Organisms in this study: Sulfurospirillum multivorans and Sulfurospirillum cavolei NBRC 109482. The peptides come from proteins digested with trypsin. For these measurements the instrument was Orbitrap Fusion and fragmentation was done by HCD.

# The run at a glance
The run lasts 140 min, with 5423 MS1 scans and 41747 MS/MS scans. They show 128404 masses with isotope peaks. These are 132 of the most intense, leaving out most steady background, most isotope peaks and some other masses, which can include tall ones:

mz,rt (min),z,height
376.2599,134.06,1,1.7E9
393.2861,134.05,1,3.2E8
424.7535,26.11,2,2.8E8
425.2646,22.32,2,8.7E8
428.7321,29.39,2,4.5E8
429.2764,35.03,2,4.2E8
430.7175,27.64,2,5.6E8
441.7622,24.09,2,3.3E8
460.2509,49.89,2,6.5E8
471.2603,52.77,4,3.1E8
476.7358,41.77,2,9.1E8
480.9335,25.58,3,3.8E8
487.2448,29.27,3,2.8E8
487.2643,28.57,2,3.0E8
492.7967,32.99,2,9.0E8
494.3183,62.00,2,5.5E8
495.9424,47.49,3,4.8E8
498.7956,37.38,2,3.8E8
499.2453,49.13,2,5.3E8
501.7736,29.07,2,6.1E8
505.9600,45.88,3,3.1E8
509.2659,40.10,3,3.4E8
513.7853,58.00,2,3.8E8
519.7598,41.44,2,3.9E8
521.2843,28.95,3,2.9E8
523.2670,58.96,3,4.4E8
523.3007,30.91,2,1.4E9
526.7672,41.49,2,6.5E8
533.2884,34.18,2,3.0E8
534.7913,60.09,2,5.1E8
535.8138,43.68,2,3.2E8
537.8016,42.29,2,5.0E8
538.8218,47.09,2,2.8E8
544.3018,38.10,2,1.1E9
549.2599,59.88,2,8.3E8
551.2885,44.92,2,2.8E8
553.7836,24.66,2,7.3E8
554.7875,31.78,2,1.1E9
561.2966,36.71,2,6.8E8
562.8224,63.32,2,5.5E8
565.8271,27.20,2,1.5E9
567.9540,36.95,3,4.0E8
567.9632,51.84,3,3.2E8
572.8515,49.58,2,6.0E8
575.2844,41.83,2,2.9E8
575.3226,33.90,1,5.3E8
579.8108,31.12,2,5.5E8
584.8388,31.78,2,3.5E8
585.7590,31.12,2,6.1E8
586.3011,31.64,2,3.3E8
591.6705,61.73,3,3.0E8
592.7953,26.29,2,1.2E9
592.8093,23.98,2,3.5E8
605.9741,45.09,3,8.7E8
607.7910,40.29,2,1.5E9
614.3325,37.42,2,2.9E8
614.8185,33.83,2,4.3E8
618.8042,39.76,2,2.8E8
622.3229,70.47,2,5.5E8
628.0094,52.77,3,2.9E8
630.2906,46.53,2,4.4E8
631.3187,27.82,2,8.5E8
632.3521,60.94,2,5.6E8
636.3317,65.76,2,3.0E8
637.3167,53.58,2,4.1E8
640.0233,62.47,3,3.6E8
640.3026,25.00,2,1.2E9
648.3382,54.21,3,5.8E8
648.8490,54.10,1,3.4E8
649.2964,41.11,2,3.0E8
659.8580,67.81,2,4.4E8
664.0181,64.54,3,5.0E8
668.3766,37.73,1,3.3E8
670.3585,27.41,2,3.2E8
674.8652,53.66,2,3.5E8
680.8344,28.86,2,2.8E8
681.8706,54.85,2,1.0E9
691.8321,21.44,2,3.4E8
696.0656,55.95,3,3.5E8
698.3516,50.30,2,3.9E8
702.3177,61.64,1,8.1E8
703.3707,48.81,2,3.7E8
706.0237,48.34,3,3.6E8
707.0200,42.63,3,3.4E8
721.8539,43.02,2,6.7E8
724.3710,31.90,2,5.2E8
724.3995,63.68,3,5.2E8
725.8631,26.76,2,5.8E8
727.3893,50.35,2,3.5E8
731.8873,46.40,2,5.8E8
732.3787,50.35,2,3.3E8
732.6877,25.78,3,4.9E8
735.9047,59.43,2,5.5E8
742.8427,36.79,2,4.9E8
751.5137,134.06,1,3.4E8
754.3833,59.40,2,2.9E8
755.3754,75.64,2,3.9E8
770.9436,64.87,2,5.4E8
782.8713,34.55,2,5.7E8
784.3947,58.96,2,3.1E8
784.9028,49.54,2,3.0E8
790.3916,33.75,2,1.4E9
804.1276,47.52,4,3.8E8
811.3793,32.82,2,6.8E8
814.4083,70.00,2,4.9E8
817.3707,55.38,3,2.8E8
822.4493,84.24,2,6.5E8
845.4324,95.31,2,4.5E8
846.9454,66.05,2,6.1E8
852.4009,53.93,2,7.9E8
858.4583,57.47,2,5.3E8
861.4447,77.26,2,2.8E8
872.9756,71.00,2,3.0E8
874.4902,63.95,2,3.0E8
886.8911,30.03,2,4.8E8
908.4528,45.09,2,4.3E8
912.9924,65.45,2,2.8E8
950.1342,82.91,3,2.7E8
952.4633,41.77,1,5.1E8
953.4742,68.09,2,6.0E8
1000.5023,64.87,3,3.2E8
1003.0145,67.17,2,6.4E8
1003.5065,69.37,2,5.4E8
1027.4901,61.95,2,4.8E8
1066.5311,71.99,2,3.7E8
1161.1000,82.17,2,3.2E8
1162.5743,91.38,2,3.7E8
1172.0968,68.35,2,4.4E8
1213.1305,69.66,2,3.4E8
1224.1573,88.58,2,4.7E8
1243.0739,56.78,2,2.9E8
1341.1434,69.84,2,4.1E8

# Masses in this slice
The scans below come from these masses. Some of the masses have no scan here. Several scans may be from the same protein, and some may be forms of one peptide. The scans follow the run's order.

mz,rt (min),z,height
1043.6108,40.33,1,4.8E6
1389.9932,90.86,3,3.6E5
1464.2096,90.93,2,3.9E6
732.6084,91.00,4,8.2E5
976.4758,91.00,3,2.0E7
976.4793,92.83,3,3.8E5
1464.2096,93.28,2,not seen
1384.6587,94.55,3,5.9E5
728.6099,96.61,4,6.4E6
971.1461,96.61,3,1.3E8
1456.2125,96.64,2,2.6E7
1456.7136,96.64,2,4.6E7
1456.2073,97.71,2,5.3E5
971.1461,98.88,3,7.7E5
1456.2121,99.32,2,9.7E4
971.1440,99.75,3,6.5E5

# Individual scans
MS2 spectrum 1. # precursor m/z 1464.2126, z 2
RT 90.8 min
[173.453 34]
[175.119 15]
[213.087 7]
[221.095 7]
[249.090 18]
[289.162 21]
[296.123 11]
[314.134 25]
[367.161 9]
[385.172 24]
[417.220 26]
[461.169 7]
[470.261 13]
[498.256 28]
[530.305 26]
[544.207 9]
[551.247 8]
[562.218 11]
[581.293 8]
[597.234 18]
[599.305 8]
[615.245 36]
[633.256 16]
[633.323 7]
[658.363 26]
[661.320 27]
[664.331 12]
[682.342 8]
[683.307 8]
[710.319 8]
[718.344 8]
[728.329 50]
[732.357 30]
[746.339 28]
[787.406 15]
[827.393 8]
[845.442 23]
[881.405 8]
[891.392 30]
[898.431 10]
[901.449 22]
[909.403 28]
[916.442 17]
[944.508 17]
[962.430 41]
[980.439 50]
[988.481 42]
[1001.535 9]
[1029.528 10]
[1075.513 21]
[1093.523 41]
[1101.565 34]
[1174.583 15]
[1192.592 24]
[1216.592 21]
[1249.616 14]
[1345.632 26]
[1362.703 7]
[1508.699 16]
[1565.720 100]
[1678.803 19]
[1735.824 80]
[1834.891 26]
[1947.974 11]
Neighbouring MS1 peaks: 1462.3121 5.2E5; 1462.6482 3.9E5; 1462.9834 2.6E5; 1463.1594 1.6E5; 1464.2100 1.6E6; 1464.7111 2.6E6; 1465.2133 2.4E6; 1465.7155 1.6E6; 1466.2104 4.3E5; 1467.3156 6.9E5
Marked peaks: 175.119 y1+; 213.087 PD internal; 221.095 a2+; 249.090 b2+; 289.162 y2+; 296.123 TPD-H2O internal; 314.134 TPD internal; 385.172 PDTA internal; 417.220 y3+; 461.169 b4+; 498.256 PDTAL internal; 530.305 y4+; 544.207 b5-H2O+; 562.218 b5+; 615.245 b6-H2O+; 633.256 b6+; 658.363 y5+; 661.320 PDTALY internal; 682.342 b7-CH4SO+; 718.344 a7+; 728.329 b7-H2O+; 746.339 b7+; 787.406 y6+; 881.405 a8+; 891.392 b8-H2O+; 901.449 y7+; 909.403 b8+; 916.442 b9-CH4SO+; 962.430 b9-H2O+; 980.439 b9+; 988.481 y8+; 1029.528 b10-CH4SO+; 1075.513 b10-H2O+; 1093.523 b10+; 1101.565 y9+; 1174.583 b11-H2O+; 1192.592 b11+; 1216.592 y10+; 1249.616 b12+; 1345.632 y11+; 1362.703 b13+; 1508.699 y12+; 1565.720 y13+; 1678.803 y14+; 1735.824 y15+; 1834.891 y16+; 1947.974 y17+
Interpretation: M[+15.9949]TPDTALYALVGIGYEDLSNEQLQNR
Confidence: near certain, 99%

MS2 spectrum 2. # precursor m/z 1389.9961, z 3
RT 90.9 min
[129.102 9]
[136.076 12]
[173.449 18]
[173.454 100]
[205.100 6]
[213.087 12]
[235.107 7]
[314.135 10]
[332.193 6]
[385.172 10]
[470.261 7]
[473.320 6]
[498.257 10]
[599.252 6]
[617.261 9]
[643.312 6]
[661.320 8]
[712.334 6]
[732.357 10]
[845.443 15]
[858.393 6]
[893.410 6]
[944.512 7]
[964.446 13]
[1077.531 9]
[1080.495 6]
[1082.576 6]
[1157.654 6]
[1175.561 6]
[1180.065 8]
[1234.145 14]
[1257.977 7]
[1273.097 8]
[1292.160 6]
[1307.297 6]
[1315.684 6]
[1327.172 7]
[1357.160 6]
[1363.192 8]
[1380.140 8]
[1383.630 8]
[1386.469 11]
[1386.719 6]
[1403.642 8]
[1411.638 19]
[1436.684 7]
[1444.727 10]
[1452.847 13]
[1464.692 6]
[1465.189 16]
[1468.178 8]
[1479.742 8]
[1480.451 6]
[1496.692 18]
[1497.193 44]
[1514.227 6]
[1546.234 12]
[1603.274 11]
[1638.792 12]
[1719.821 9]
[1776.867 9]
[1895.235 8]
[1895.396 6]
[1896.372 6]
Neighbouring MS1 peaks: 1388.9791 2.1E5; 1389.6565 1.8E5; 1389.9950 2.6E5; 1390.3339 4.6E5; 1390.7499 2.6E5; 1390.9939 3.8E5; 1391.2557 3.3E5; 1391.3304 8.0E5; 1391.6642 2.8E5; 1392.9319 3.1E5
Marked peaks: 129.102 y1-H2O+; 136.076 imm. Y; 205.100 a2+; 314.135 TPD internal; 385.172 PDTA internal; 498.257 PDTAL internal; 599.252 b6-H2O+; 617.261 b6+; 661.320 PDTALY internal; 712.334 b7-H2O+; 893.410 b8+; 964.446 b9+; 1077.531 b10+; 1411.638 y25++; 1464.692 y27-CH4SO++; 1465.189 y27-CH4SO++ 13C; 1468.178 y26++; 1496.692 y27++; 1497.193 y27++ 13C; 1514.227 y28-CH4SO++; 1546.234 y28++; 1719.821 y31++; 1896.372 b34-NH3++
Interpretation: MTPDTALYALVGIGYEDLSNEQLQNRDSM[+15.9949]FAQYGGGVK
Confidence: toss-up, 60%
Alternatives: none of these (toss-up, 40%)

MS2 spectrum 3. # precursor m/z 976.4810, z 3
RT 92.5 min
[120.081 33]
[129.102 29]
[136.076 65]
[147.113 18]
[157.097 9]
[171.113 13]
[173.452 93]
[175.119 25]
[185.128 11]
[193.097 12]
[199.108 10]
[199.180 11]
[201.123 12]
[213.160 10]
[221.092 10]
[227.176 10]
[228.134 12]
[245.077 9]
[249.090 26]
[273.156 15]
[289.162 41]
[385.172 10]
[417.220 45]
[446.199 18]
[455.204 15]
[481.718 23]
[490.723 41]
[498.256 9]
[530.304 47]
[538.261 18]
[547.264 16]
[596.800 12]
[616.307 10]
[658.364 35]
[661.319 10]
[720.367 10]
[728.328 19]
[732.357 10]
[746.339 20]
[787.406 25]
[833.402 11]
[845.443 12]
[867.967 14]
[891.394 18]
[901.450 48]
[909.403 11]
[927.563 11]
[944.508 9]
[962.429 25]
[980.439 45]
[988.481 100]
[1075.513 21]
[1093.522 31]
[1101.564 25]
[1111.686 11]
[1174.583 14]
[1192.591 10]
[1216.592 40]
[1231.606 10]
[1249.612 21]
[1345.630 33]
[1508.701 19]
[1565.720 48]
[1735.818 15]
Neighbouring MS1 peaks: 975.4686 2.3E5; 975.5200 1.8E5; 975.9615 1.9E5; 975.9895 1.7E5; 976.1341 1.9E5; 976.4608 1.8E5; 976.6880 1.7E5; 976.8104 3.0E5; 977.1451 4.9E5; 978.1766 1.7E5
Same neutral mass as scan 1, in a different charge state, but 2 min later. Recurring here: scan 1's y7+, y8+, y9+, y10+, y11+, y12+, y13+ and y15+.
Marked peaks: 129.102 VG-CO internal; 136.076 imm. Y; 157.097 VG internal; 171.113 GI internal; 175.119 y1+; 185.128 AL internal; 193.097 GY-CO internal; 199.108 TP internal; 201.123 LS internal; 213.160 LV internal; 221.092 GY internal; 228.134 GIG internal; 245.077 ED internal; 249.090 b2+; 289.162 y2+; 385.172 PDTA internal; 417.220 y3+; 498.256 PDTAL internal; 530.304 y4+; 658.364 y5+; 661.319 PDTALY internal; 728.328 b7-H2O+; 746.339 b7+; 787.406 y6+; 891.394 b8-H2O+; 901.450 y7+; 909.403 b8+; 962.429 b9-H2O+; 980.439 b9+; 988.481 y8+; 1075.513 b10-H2O+; 1093.522 b10+; 1101.564 y9+; 1174.583 b11-H2O+; 1192.591 b11+; 1216.592 y10+; 1231.606 b12-H2O+; 1249.612 b12+; 1345.630 y11+; 1508.701 y12+; 1565.720 y13+; 1735.818 y15+
Interpretation: M[+15.9949]TPDTALYALVGIGYEDLSNEQLQNR
Confidence: very likely, 90%

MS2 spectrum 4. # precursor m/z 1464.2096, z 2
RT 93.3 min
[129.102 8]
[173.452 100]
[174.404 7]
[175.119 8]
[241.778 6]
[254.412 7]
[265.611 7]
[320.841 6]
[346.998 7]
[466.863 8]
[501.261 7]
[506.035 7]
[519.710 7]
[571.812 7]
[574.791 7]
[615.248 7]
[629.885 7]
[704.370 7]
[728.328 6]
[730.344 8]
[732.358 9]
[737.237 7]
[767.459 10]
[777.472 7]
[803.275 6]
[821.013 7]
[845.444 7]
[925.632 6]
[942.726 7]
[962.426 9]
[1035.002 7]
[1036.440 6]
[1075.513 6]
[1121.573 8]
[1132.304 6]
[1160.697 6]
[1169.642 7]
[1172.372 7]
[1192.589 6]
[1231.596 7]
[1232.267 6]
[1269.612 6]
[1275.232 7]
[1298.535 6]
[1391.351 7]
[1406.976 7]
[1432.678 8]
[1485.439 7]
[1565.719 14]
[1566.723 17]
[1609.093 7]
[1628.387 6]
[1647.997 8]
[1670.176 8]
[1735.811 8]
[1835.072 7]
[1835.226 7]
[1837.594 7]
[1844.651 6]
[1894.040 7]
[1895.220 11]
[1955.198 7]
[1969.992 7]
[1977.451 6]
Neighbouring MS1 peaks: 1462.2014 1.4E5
Same precursor as scan 1, but 2 min later. Recurring here: scan 1's b11+, y1+, y13+ and y15+.
Marked peaks: 175.119 y1+; 615.248 b6-H2O+; 728.328 b7-H2O+; 962.426 b9-H2O+; 1075.513 b10-H2O+; 1192.589 b11+; 1231.596 b12-H2O+; 1565.719 y13+; 1566.723 y13+ 13C; 1735.811 y15+
Interpretation: M[+15.9949]TPDTALYALVGIGYEDLSNEQLQNR
Confidence: toss-up, 60%
Alternatives: none of these (toss-up, 40%)

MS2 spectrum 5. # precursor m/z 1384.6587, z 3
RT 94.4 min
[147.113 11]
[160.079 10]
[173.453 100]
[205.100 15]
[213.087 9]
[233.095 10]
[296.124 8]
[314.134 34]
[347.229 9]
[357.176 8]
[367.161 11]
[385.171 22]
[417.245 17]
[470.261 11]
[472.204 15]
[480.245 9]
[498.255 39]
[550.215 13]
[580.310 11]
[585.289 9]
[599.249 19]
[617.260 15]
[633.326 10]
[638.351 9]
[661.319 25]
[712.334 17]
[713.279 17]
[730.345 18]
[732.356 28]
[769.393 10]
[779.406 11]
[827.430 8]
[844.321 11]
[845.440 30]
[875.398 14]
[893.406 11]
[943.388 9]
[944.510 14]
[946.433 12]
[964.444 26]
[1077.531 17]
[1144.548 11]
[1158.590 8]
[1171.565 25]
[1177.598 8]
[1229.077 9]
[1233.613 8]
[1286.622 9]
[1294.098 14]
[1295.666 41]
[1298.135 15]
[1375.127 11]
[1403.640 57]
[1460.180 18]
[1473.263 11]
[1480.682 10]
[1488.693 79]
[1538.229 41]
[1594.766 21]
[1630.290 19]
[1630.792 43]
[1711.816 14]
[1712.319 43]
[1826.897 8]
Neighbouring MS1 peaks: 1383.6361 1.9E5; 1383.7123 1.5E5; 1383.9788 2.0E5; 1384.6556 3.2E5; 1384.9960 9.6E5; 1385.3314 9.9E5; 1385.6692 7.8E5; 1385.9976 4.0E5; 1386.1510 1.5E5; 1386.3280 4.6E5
Marked peaks: 147.113 y1+; 205.100 a2+; 213.087 PD internal; 233.095 b2+; 296.124 TPD-H2O internal; 314.134 TPD internal; 385.171 PDTA internal; 417.245 y5+; 498.255 PDTAL internal; 580.310 y6+; 599.249 b6-H2O+; 617.260 b6+; 661.319 PDTALY internal; 712.334 b7-H2O+; 730.345 b7+; 779.406 y8+; 875.398 b8-H2O+; 893.406 b8+; 946.433 b9-H2O+; 964.444 b9+; 1077.531 b10+; 1144.548 y11+; 1158.590 b11-H2O+; 1171.565 y21++; 1229.077 y22++; 1233.613 b12+; 1375.127 y24++; 1403.640 y25++; 1460.180 y26++; 1488.693 y27++; 1538.229 y28++; 1594.766 y29++; 1630.290 y30++; 1630.792 y30++ 13C; 1711.816 y31++; 1712.319 y31++ 13C
Interpretation: MTPDTALYALVGIGYEDLSNEQLQNRDSMFAQYGGGVK
Confidence: very likely, 90%

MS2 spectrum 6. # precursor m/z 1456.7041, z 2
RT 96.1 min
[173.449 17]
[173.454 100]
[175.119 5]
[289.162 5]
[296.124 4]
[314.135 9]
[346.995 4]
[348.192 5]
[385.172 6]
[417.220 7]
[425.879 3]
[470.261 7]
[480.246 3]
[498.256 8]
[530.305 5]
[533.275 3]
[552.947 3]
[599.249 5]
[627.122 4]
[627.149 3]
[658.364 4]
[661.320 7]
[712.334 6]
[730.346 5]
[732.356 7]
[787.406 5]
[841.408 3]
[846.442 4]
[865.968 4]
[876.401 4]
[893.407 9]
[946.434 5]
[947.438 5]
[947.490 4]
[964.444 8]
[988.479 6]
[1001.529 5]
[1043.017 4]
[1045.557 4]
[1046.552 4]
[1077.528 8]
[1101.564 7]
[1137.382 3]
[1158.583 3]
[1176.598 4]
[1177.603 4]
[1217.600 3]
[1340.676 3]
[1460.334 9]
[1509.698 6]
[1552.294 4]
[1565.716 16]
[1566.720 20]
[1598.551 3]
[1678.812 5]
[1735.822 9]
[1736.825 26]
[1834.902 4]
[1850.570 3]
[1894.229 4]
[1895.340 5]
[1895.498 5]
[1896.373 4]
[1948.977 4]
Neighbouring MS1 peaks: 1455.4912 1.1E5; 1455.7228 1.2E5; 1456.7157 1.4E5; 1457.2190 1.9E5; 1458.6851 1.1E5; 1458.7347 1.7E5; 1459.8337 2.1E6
Marked peaks: no ion series assigned
Interpretation: no confident match

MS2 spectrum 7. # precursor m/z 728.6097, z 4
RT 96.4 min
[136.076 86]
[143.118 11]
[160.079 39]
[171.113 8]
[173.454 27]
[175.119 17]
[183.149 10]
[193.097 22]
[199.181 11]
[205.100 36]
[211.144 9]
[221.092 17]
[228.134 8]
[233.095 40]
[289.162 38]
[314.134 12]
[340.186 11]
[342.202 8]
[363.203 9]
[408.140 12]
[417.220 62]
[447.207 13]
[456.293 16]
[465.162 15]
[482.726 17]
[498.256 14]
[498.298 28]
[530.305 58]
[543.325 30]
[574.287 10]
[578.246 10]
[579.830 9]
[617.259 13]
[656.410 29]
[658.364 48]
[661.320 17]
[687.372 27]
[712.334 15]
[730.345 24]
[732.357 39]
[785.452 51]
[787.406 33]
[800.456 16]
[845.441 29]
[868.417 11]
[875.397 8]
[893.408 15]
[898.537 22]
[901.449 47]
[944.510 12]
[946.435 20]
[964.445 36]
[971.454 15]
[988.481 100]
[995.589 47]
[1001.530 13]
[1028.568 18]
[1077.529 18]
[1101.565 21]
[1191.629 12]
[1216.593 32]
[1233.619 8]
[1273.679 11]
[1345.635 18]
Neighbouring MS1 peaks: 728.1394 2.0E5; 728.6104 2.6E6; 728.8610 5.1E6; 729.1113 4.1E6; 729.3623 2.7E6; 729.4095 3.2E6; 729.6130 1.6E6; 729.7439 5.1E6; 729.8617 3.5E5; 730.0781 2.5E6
Relative to scan 1, the neutral mass is about 16.00 Da lighter. Recurring here: that scan's y4+, y5+, y6+, y7+, y8+, y9+, y10+ and y11+. Shifted by that mass: scan 1's b2+ to 233.095, b6+ to 617.259, b7+ to 730.345, b8+ to 893.408, b9+ to 964.445.
Marked peaks: 136.076 imm. Y; 143.118 GI-CO internal; 171.113 GI internal; 175.119 y1+; 193.097 GY-CO internal; 205.100 a2+; 221.092 GY internal; 228.134 GIG internal; 233.095 b2+; 289.162 y2+; 314.134 TPD internal; 408.140 YED internal; 417.220 y3+; 465.162 GYED internal; 498.256 PDTAL internal; 530.305 y4+; 617.259 b6+; 658.364 y5+; 661.320 PDTALY internal; 712.334 b7-H2O+; 730.345 b7+; 787.406 y6+; 868.417 y15++; 875.397 b8-H2O+; 893.408 b8+; 901.449 y7+; 946.435 b9-H2O+; 964.445 b9+; 971.454 y8-NH3+; 988.481 y8+; 1077.529 b10+; 1101.565 y9+; 1216.593 y10+; 1233.619 b12+; 1345.635 y11+
Interpretation: MTPDTALYALVGIGYEDLSNEQLQNR
Confidence: near certain, 99%

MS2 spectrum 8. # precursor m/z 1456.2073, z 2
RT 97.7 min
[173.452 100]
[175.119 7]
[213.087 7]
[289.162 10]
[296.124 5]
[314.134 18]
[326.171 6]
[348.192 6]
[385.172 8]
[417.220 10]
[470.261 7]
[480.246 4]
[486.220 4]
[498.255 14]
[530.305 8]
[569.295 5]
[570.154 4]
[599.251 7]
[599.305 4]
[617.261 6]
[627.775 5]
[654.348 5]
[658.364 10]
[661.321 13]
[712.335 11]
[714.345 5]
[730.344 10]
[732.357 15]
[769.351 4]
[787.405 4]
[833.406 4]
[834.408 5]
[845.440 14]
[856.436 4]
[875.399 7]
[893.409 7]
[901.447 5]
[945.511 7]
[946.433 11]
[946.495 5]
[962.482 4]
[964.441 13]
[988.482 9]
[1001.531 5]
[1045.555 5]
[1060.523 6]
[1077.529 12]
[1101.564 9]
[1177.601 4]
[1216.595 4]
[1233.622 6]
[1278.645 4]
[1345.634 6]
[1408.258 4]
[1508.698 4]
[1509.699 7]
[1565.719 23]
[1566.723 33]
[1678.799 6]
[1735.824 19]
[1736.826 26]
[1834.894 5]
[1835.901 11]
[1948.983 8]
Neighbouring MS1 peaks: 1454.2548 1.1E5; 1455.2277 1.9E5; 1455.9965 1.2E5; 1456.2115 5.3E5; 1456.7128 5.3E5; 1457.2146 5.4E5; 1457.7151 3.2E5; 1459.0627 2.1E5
The same neutral mass as scan 7, at another charge. The peaks in common include that scan's y4+, y5+, y6+, y7+, y8+, y9+, y10+ and y11+.
Marked peaks: 175.119 y1+; 289.162 y2+; 296.124 TPD-H2O internal; 314.134 TPD internal; 348.192 ALY internal; 385.172 PDTA internal; 417.220 y3+; 498.255 PDTAL internal; 530.305 y4+; 599.251 b6-H2O+; 617.261 b6+; 658.364 y5+; 661.321 PDTALY internal; 712.335 b7-H2O+; 730.344 b7+; 787.405 y6+; 875.399 b8-H2O+; 893.409 b8+; 901.447 y7+; 946.433 b9-H2O+; 964.441 b9+; 988.482 y8+; 1077.529 b10+; 1101.564 y9+; 1216.595 y10+; 1233.622 b12+; 1345.634 y11+; 1508.698 y12+; 1509.699 y12+ 13C; 1565.719 y13+; 1566.723 y13+ 13C; 1678.799 y14+; 1735.824 y15+; 1736.826 y15+ 13C; 1834.894 y16+
Interpretation: MTPDTALYALVGIGYEDLSNEQLQNR
Confidence: near certain, 99%

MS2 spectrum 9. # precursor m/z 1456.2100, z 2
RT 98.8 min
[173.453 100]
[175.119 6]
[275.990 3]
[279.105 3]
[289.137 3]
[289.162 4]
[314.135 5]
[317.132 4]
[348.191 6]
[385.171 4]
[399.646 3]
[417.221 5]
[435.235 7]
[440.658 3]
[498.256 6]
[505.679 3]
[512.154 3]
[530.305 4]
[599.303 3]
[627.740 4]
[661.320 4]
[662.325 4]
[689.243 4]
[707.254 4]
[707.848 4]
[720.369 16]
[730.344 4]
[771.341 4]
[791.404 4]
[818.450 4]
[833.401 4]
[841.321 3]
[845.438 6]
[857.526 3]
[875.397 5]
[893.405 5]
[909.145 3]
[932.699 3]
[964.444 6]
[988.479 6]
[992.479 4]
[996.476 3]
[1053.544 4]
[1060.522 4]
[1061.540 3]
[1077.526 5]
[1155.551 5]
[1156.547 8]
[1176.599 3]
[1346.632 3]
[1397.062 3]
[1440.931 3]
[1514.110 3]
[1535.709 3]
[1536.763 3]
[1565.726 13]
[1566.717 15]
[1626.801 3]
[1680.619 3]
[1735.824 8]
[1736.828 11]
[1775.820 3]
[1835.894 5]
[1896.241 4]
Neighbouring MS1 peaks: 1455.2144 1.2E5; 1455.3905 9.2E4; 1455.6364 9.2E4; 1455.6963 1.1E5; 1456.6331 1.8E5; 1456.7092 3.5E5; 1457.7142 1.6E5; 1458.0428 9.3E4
The same neutral mass as scan 7, at another charge, but 2 min later. Recurring here: scan 7's b8+, b9+, b10+, y1+, y2+, y3+, y4+ and y8+.
Marked peaks: 175.119 y1+; 289.162 y2+; 417.221 y3+; 530.305 y4+; 730.344 b7+; 875.397 b8-H2O+; 893.405 b8+; 964.444 b9+; 988.479 y8+; 1077.526 b10+; 1176.599 b11+; 1565.726 y13+; 1566.717 y13+ 13C; 1735.824 y15+; 1736.828 y15+ 13C
Interpretation: MTPDTALYALVGIGYEDLSNEQLQNR
Confidence: very likely, 90%

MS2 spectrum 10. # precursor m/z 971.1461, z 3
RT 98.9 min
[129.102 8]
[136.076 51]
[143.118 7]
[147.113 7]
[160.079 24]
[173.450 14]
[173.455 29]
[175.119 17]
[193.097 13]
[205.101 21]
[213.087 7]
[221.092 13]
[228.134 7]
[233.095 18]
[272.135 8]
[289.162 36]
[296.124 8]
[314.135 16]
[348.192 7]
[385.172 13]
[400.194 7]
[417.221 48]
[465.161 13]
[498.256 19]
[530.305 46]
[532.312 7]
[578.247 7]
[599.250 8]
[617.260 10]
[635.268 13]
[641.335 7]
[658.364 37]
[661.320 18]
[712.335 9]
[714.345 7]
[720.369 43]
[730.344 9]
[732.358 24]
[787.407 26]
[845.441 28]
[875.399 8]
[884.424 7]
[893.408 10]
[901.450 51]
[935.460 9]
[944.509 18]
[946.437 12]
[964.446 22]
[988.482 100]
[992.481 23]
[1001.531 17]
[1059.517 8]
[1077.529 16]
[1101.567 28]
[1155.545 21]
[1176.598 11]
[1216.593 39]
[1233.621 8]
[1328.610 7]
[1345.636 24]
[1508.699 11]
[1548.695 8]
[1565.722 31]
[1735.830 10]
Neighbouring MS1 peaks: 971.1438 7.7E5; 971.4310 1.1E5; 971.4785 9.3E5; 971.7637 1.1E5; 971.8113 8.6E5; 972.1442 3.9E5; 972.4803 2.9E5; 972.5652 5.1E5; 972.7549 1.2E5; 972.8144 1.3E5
The same neutral mass as scan 7, in a different charge state, but 2 min later. The peaks in common include scan 7's y4+, y5+, y6+, y7+, y8+, y9+, y10+ and y11+.
Marked peaks: 136.076 imm. Y; 175.119 y1+; 193.097 GY-CO internal; 205.101 a2+; 213.087 PD internal; 221.092 GY internal; 228.134 GIG internal; 233.095 b2+; 272.135 y2-NH3+; 289.162 y2+; 296.124 TPD-H2O internal; 314.135 TPD internal; 348.192 ALY internal; 385.172 PDTA internal; 400.194 y3-NH3+; 417.221 y3+; 465.161 GYED internal; 498.256 PDTAL internal; 530.305 y4+; 599.250 b6-H2O+; 617.260 b6+; 641.335 y5-NH3+; 658.364 y5+; 661.320 PDTALY internal; 712.335 b7-H2O+; 730.344 b7+; 787.407 y6+; 875.399 b8-H2O+; 884.424 y7-NH3+; 893.408 b8+; 901.450 y7+; 946.437 b9-H2O+; 964.446 b9+; 988.482 y8+; 1059.517 b10-H2O+; 1077.529 b10+; 1101.567 y9+; 1176.598 b11+; 1216.593 y10+; 1233.621 b12+; 1328.610 y11-NH3+; 1345.636 y11+; 1508.699 y12+; 1548.695 y13-NH3+; 1565.722 y13+; 1735.830 y15+
Interpretation: MTPDTALYALVGIGYEDLSNEQLQNR
Confidence: near certain, 99%

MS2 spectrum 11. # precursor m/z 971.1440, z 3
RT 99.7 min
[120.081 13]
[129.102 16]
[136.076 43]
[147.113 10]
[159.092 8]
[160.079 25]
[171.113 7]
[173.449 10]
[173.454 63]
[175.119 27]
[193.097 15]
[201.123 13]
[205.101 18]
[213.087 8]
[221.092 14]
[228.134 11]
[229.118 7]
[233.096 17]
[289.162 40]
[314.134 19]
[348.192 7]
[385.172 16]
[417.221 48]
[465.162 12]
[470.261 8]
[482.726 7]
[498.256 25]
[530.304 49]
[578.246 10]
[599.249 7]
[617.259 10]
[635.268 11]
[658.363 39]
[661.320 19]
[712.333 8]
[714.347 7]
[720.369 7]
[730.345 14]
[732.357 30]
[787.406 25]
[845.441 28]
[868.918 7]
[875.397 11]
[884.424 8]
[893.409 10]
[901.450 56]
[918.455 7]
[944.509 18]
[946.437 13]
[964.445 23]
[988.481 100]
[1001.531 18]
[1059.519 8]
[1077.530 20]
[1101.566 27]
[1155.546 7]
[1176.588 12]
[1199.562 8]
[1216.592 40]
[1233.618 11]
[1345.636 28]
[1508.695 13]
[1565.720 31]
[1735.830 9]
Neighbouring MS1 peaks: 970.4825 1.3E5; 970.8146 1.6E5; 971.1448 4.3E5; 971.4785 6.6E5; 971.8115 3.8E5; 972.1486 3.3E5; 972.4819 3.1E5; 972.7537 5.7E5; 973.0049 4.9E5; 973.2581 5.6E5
Same neutral mass as scan 7, in a different charge state, but 3 min later. Shared peaks include scan 7's y4+, y5+, y6+, y7+, y8+, y9+, y10+ and y11+.
Marked peaks: 136.076 imm. Y; 171.113 GI internal; 175.119 y1+; 193.097 GY-CO internal; 201.123 LS internal; 205.101 a2+; 213.087 PD internal; 221.092 GY internal; 228.134 GIG internal; 229.118 DL internal; 233.096 b2+; 289.162 y2+; 314.134 TPD internal; 348.192 ALY internal; 385.172 PDTA internal; 417.221 y3+; 465.162 GYED internal; 498.256 PDTAL internal; 530.304 y4+; 599.249 b6-H2O+; 617.259 b6+; 658.363 y5+; 661.320 PDTALY internal; 712.333 b7-H2O+; 730.345 b7+; 787.406 y6+; 875.397 b8-H2O+; 884.424 y7-NH3+; 893.409 b8+; 901.450 y7+; 946.437 b9-H2O+; 964.445 b9+; 988.481 y8+; 1059.519 b10-H2O+; 1077.530 b10+; 1101.566 y9+; 1176.588 b11+; 1199.562 y10-NH3+; 1216.592 y10+; 1233.618 b12+; 1345.636 y11+; 1508.695 y12+; 1565.720 y13+; 1735.830 y15+
Interpretation: MTPDTALYALVGIGYEDLSNEQLQNR
Confidence: near certain, 99%

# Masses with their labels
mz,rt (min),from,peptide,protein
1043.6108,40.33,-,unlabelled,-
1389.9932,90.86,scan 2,MTPDTALYALVGIGYEDLSNEQLQNRDSM[+15.9949]FAQYGGGVK (uncertain),"Outer membrane peptidoglycan-binding protein (A0AA86ANZ5), if the peptide is right"
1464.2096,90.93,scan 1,M[+15.9949]TPDTALYALVGIGYEDLSNEQLQNR,Outer membrane peptidoglycan-binding protein (A0AA86ANZ5)
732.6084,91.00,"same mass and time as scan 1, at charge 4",M[+15.9949]TPDTALYALVGIGYEDLSNEQLQNR,Outer membrane peptidoglycan-binding protein (A0AA86ANZ5)
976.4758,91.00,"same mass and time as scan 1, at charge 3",M[+15.9949]TPDTALYALVGIGYEDLSNEQLQNR,Outer membrane peptidoglycan-binding protein (A0AA86ANZ5)
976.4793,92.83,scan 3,M[+15.9949]TPDTALYALVGIGYEDLSNEQLQNR,Outer membrane peptidoglycan-binding protein (A0AA86ANZ5)
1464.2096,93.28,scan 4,M[+15.9949]TPDTALYALVGIGYEDLSNEQLQNR (uncertain),"Outer membrane peptidoglycan-binding protein (A0AA86ANZ5), if the peptide is right"
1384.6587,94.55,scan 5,MTPDTALYALVGIGYEDLSNEQLQNRDSMFAQYGGGVK,Outer membrane peptidoglycan-binding protein (A0AA86ANZ5)
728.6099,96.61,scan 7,MTPDTALYALVGIGYEDLSNEQLQNR,Outer membrane peptidoglycan-binding protein (A0AA86ANZ5)
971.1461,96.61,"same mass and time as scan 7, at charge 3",MTPDTALYALVGIGYEDLSNEQLQNR,Outer membrane peptidoglycan-binding protein (A0AA86ANZ5)
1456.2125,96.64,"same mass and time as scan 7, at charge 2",MTPDTALYALVGIGYEDLSNEQLQNR,Outer membrane peptidoglycan-binding protein (A0AA86ANZ5)
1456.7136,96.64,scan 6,unlabelled,-
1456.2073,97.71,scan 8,MTPDTALYALVGIGYEDLSNEQLQNR,Outer membrane peptidoglycan-binding protein (A0AA86ANZ5)
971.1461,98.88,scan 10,MTPDTALYALVGIGYEDLSNEQLQNR,Outer membrane peptidoglycan-binding protein (A0AA86ANZ5)
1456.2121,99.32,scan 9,MTPDTALYALVGIGYEDLSNEQLQNR,Outer membrane peptidoglycan-binding protein (A0AA86ANZ5)
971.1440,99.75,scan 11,MTPDTALYALVGIGYEDLSNEQLQNR,Outer membrane peptidoglycan-binding protein (A0AA86ANZ5)

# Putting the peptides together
- Scans 1, 3, 5, 7, 8, 9, 10 and 11: 2 peptides of Outer membrane peptidoglycan-binding protein (SMUL_2633, A0AA86ANZ5). These scans cover residues 98-135 of its 336 residues. Scans 2 and 4 may belong here too.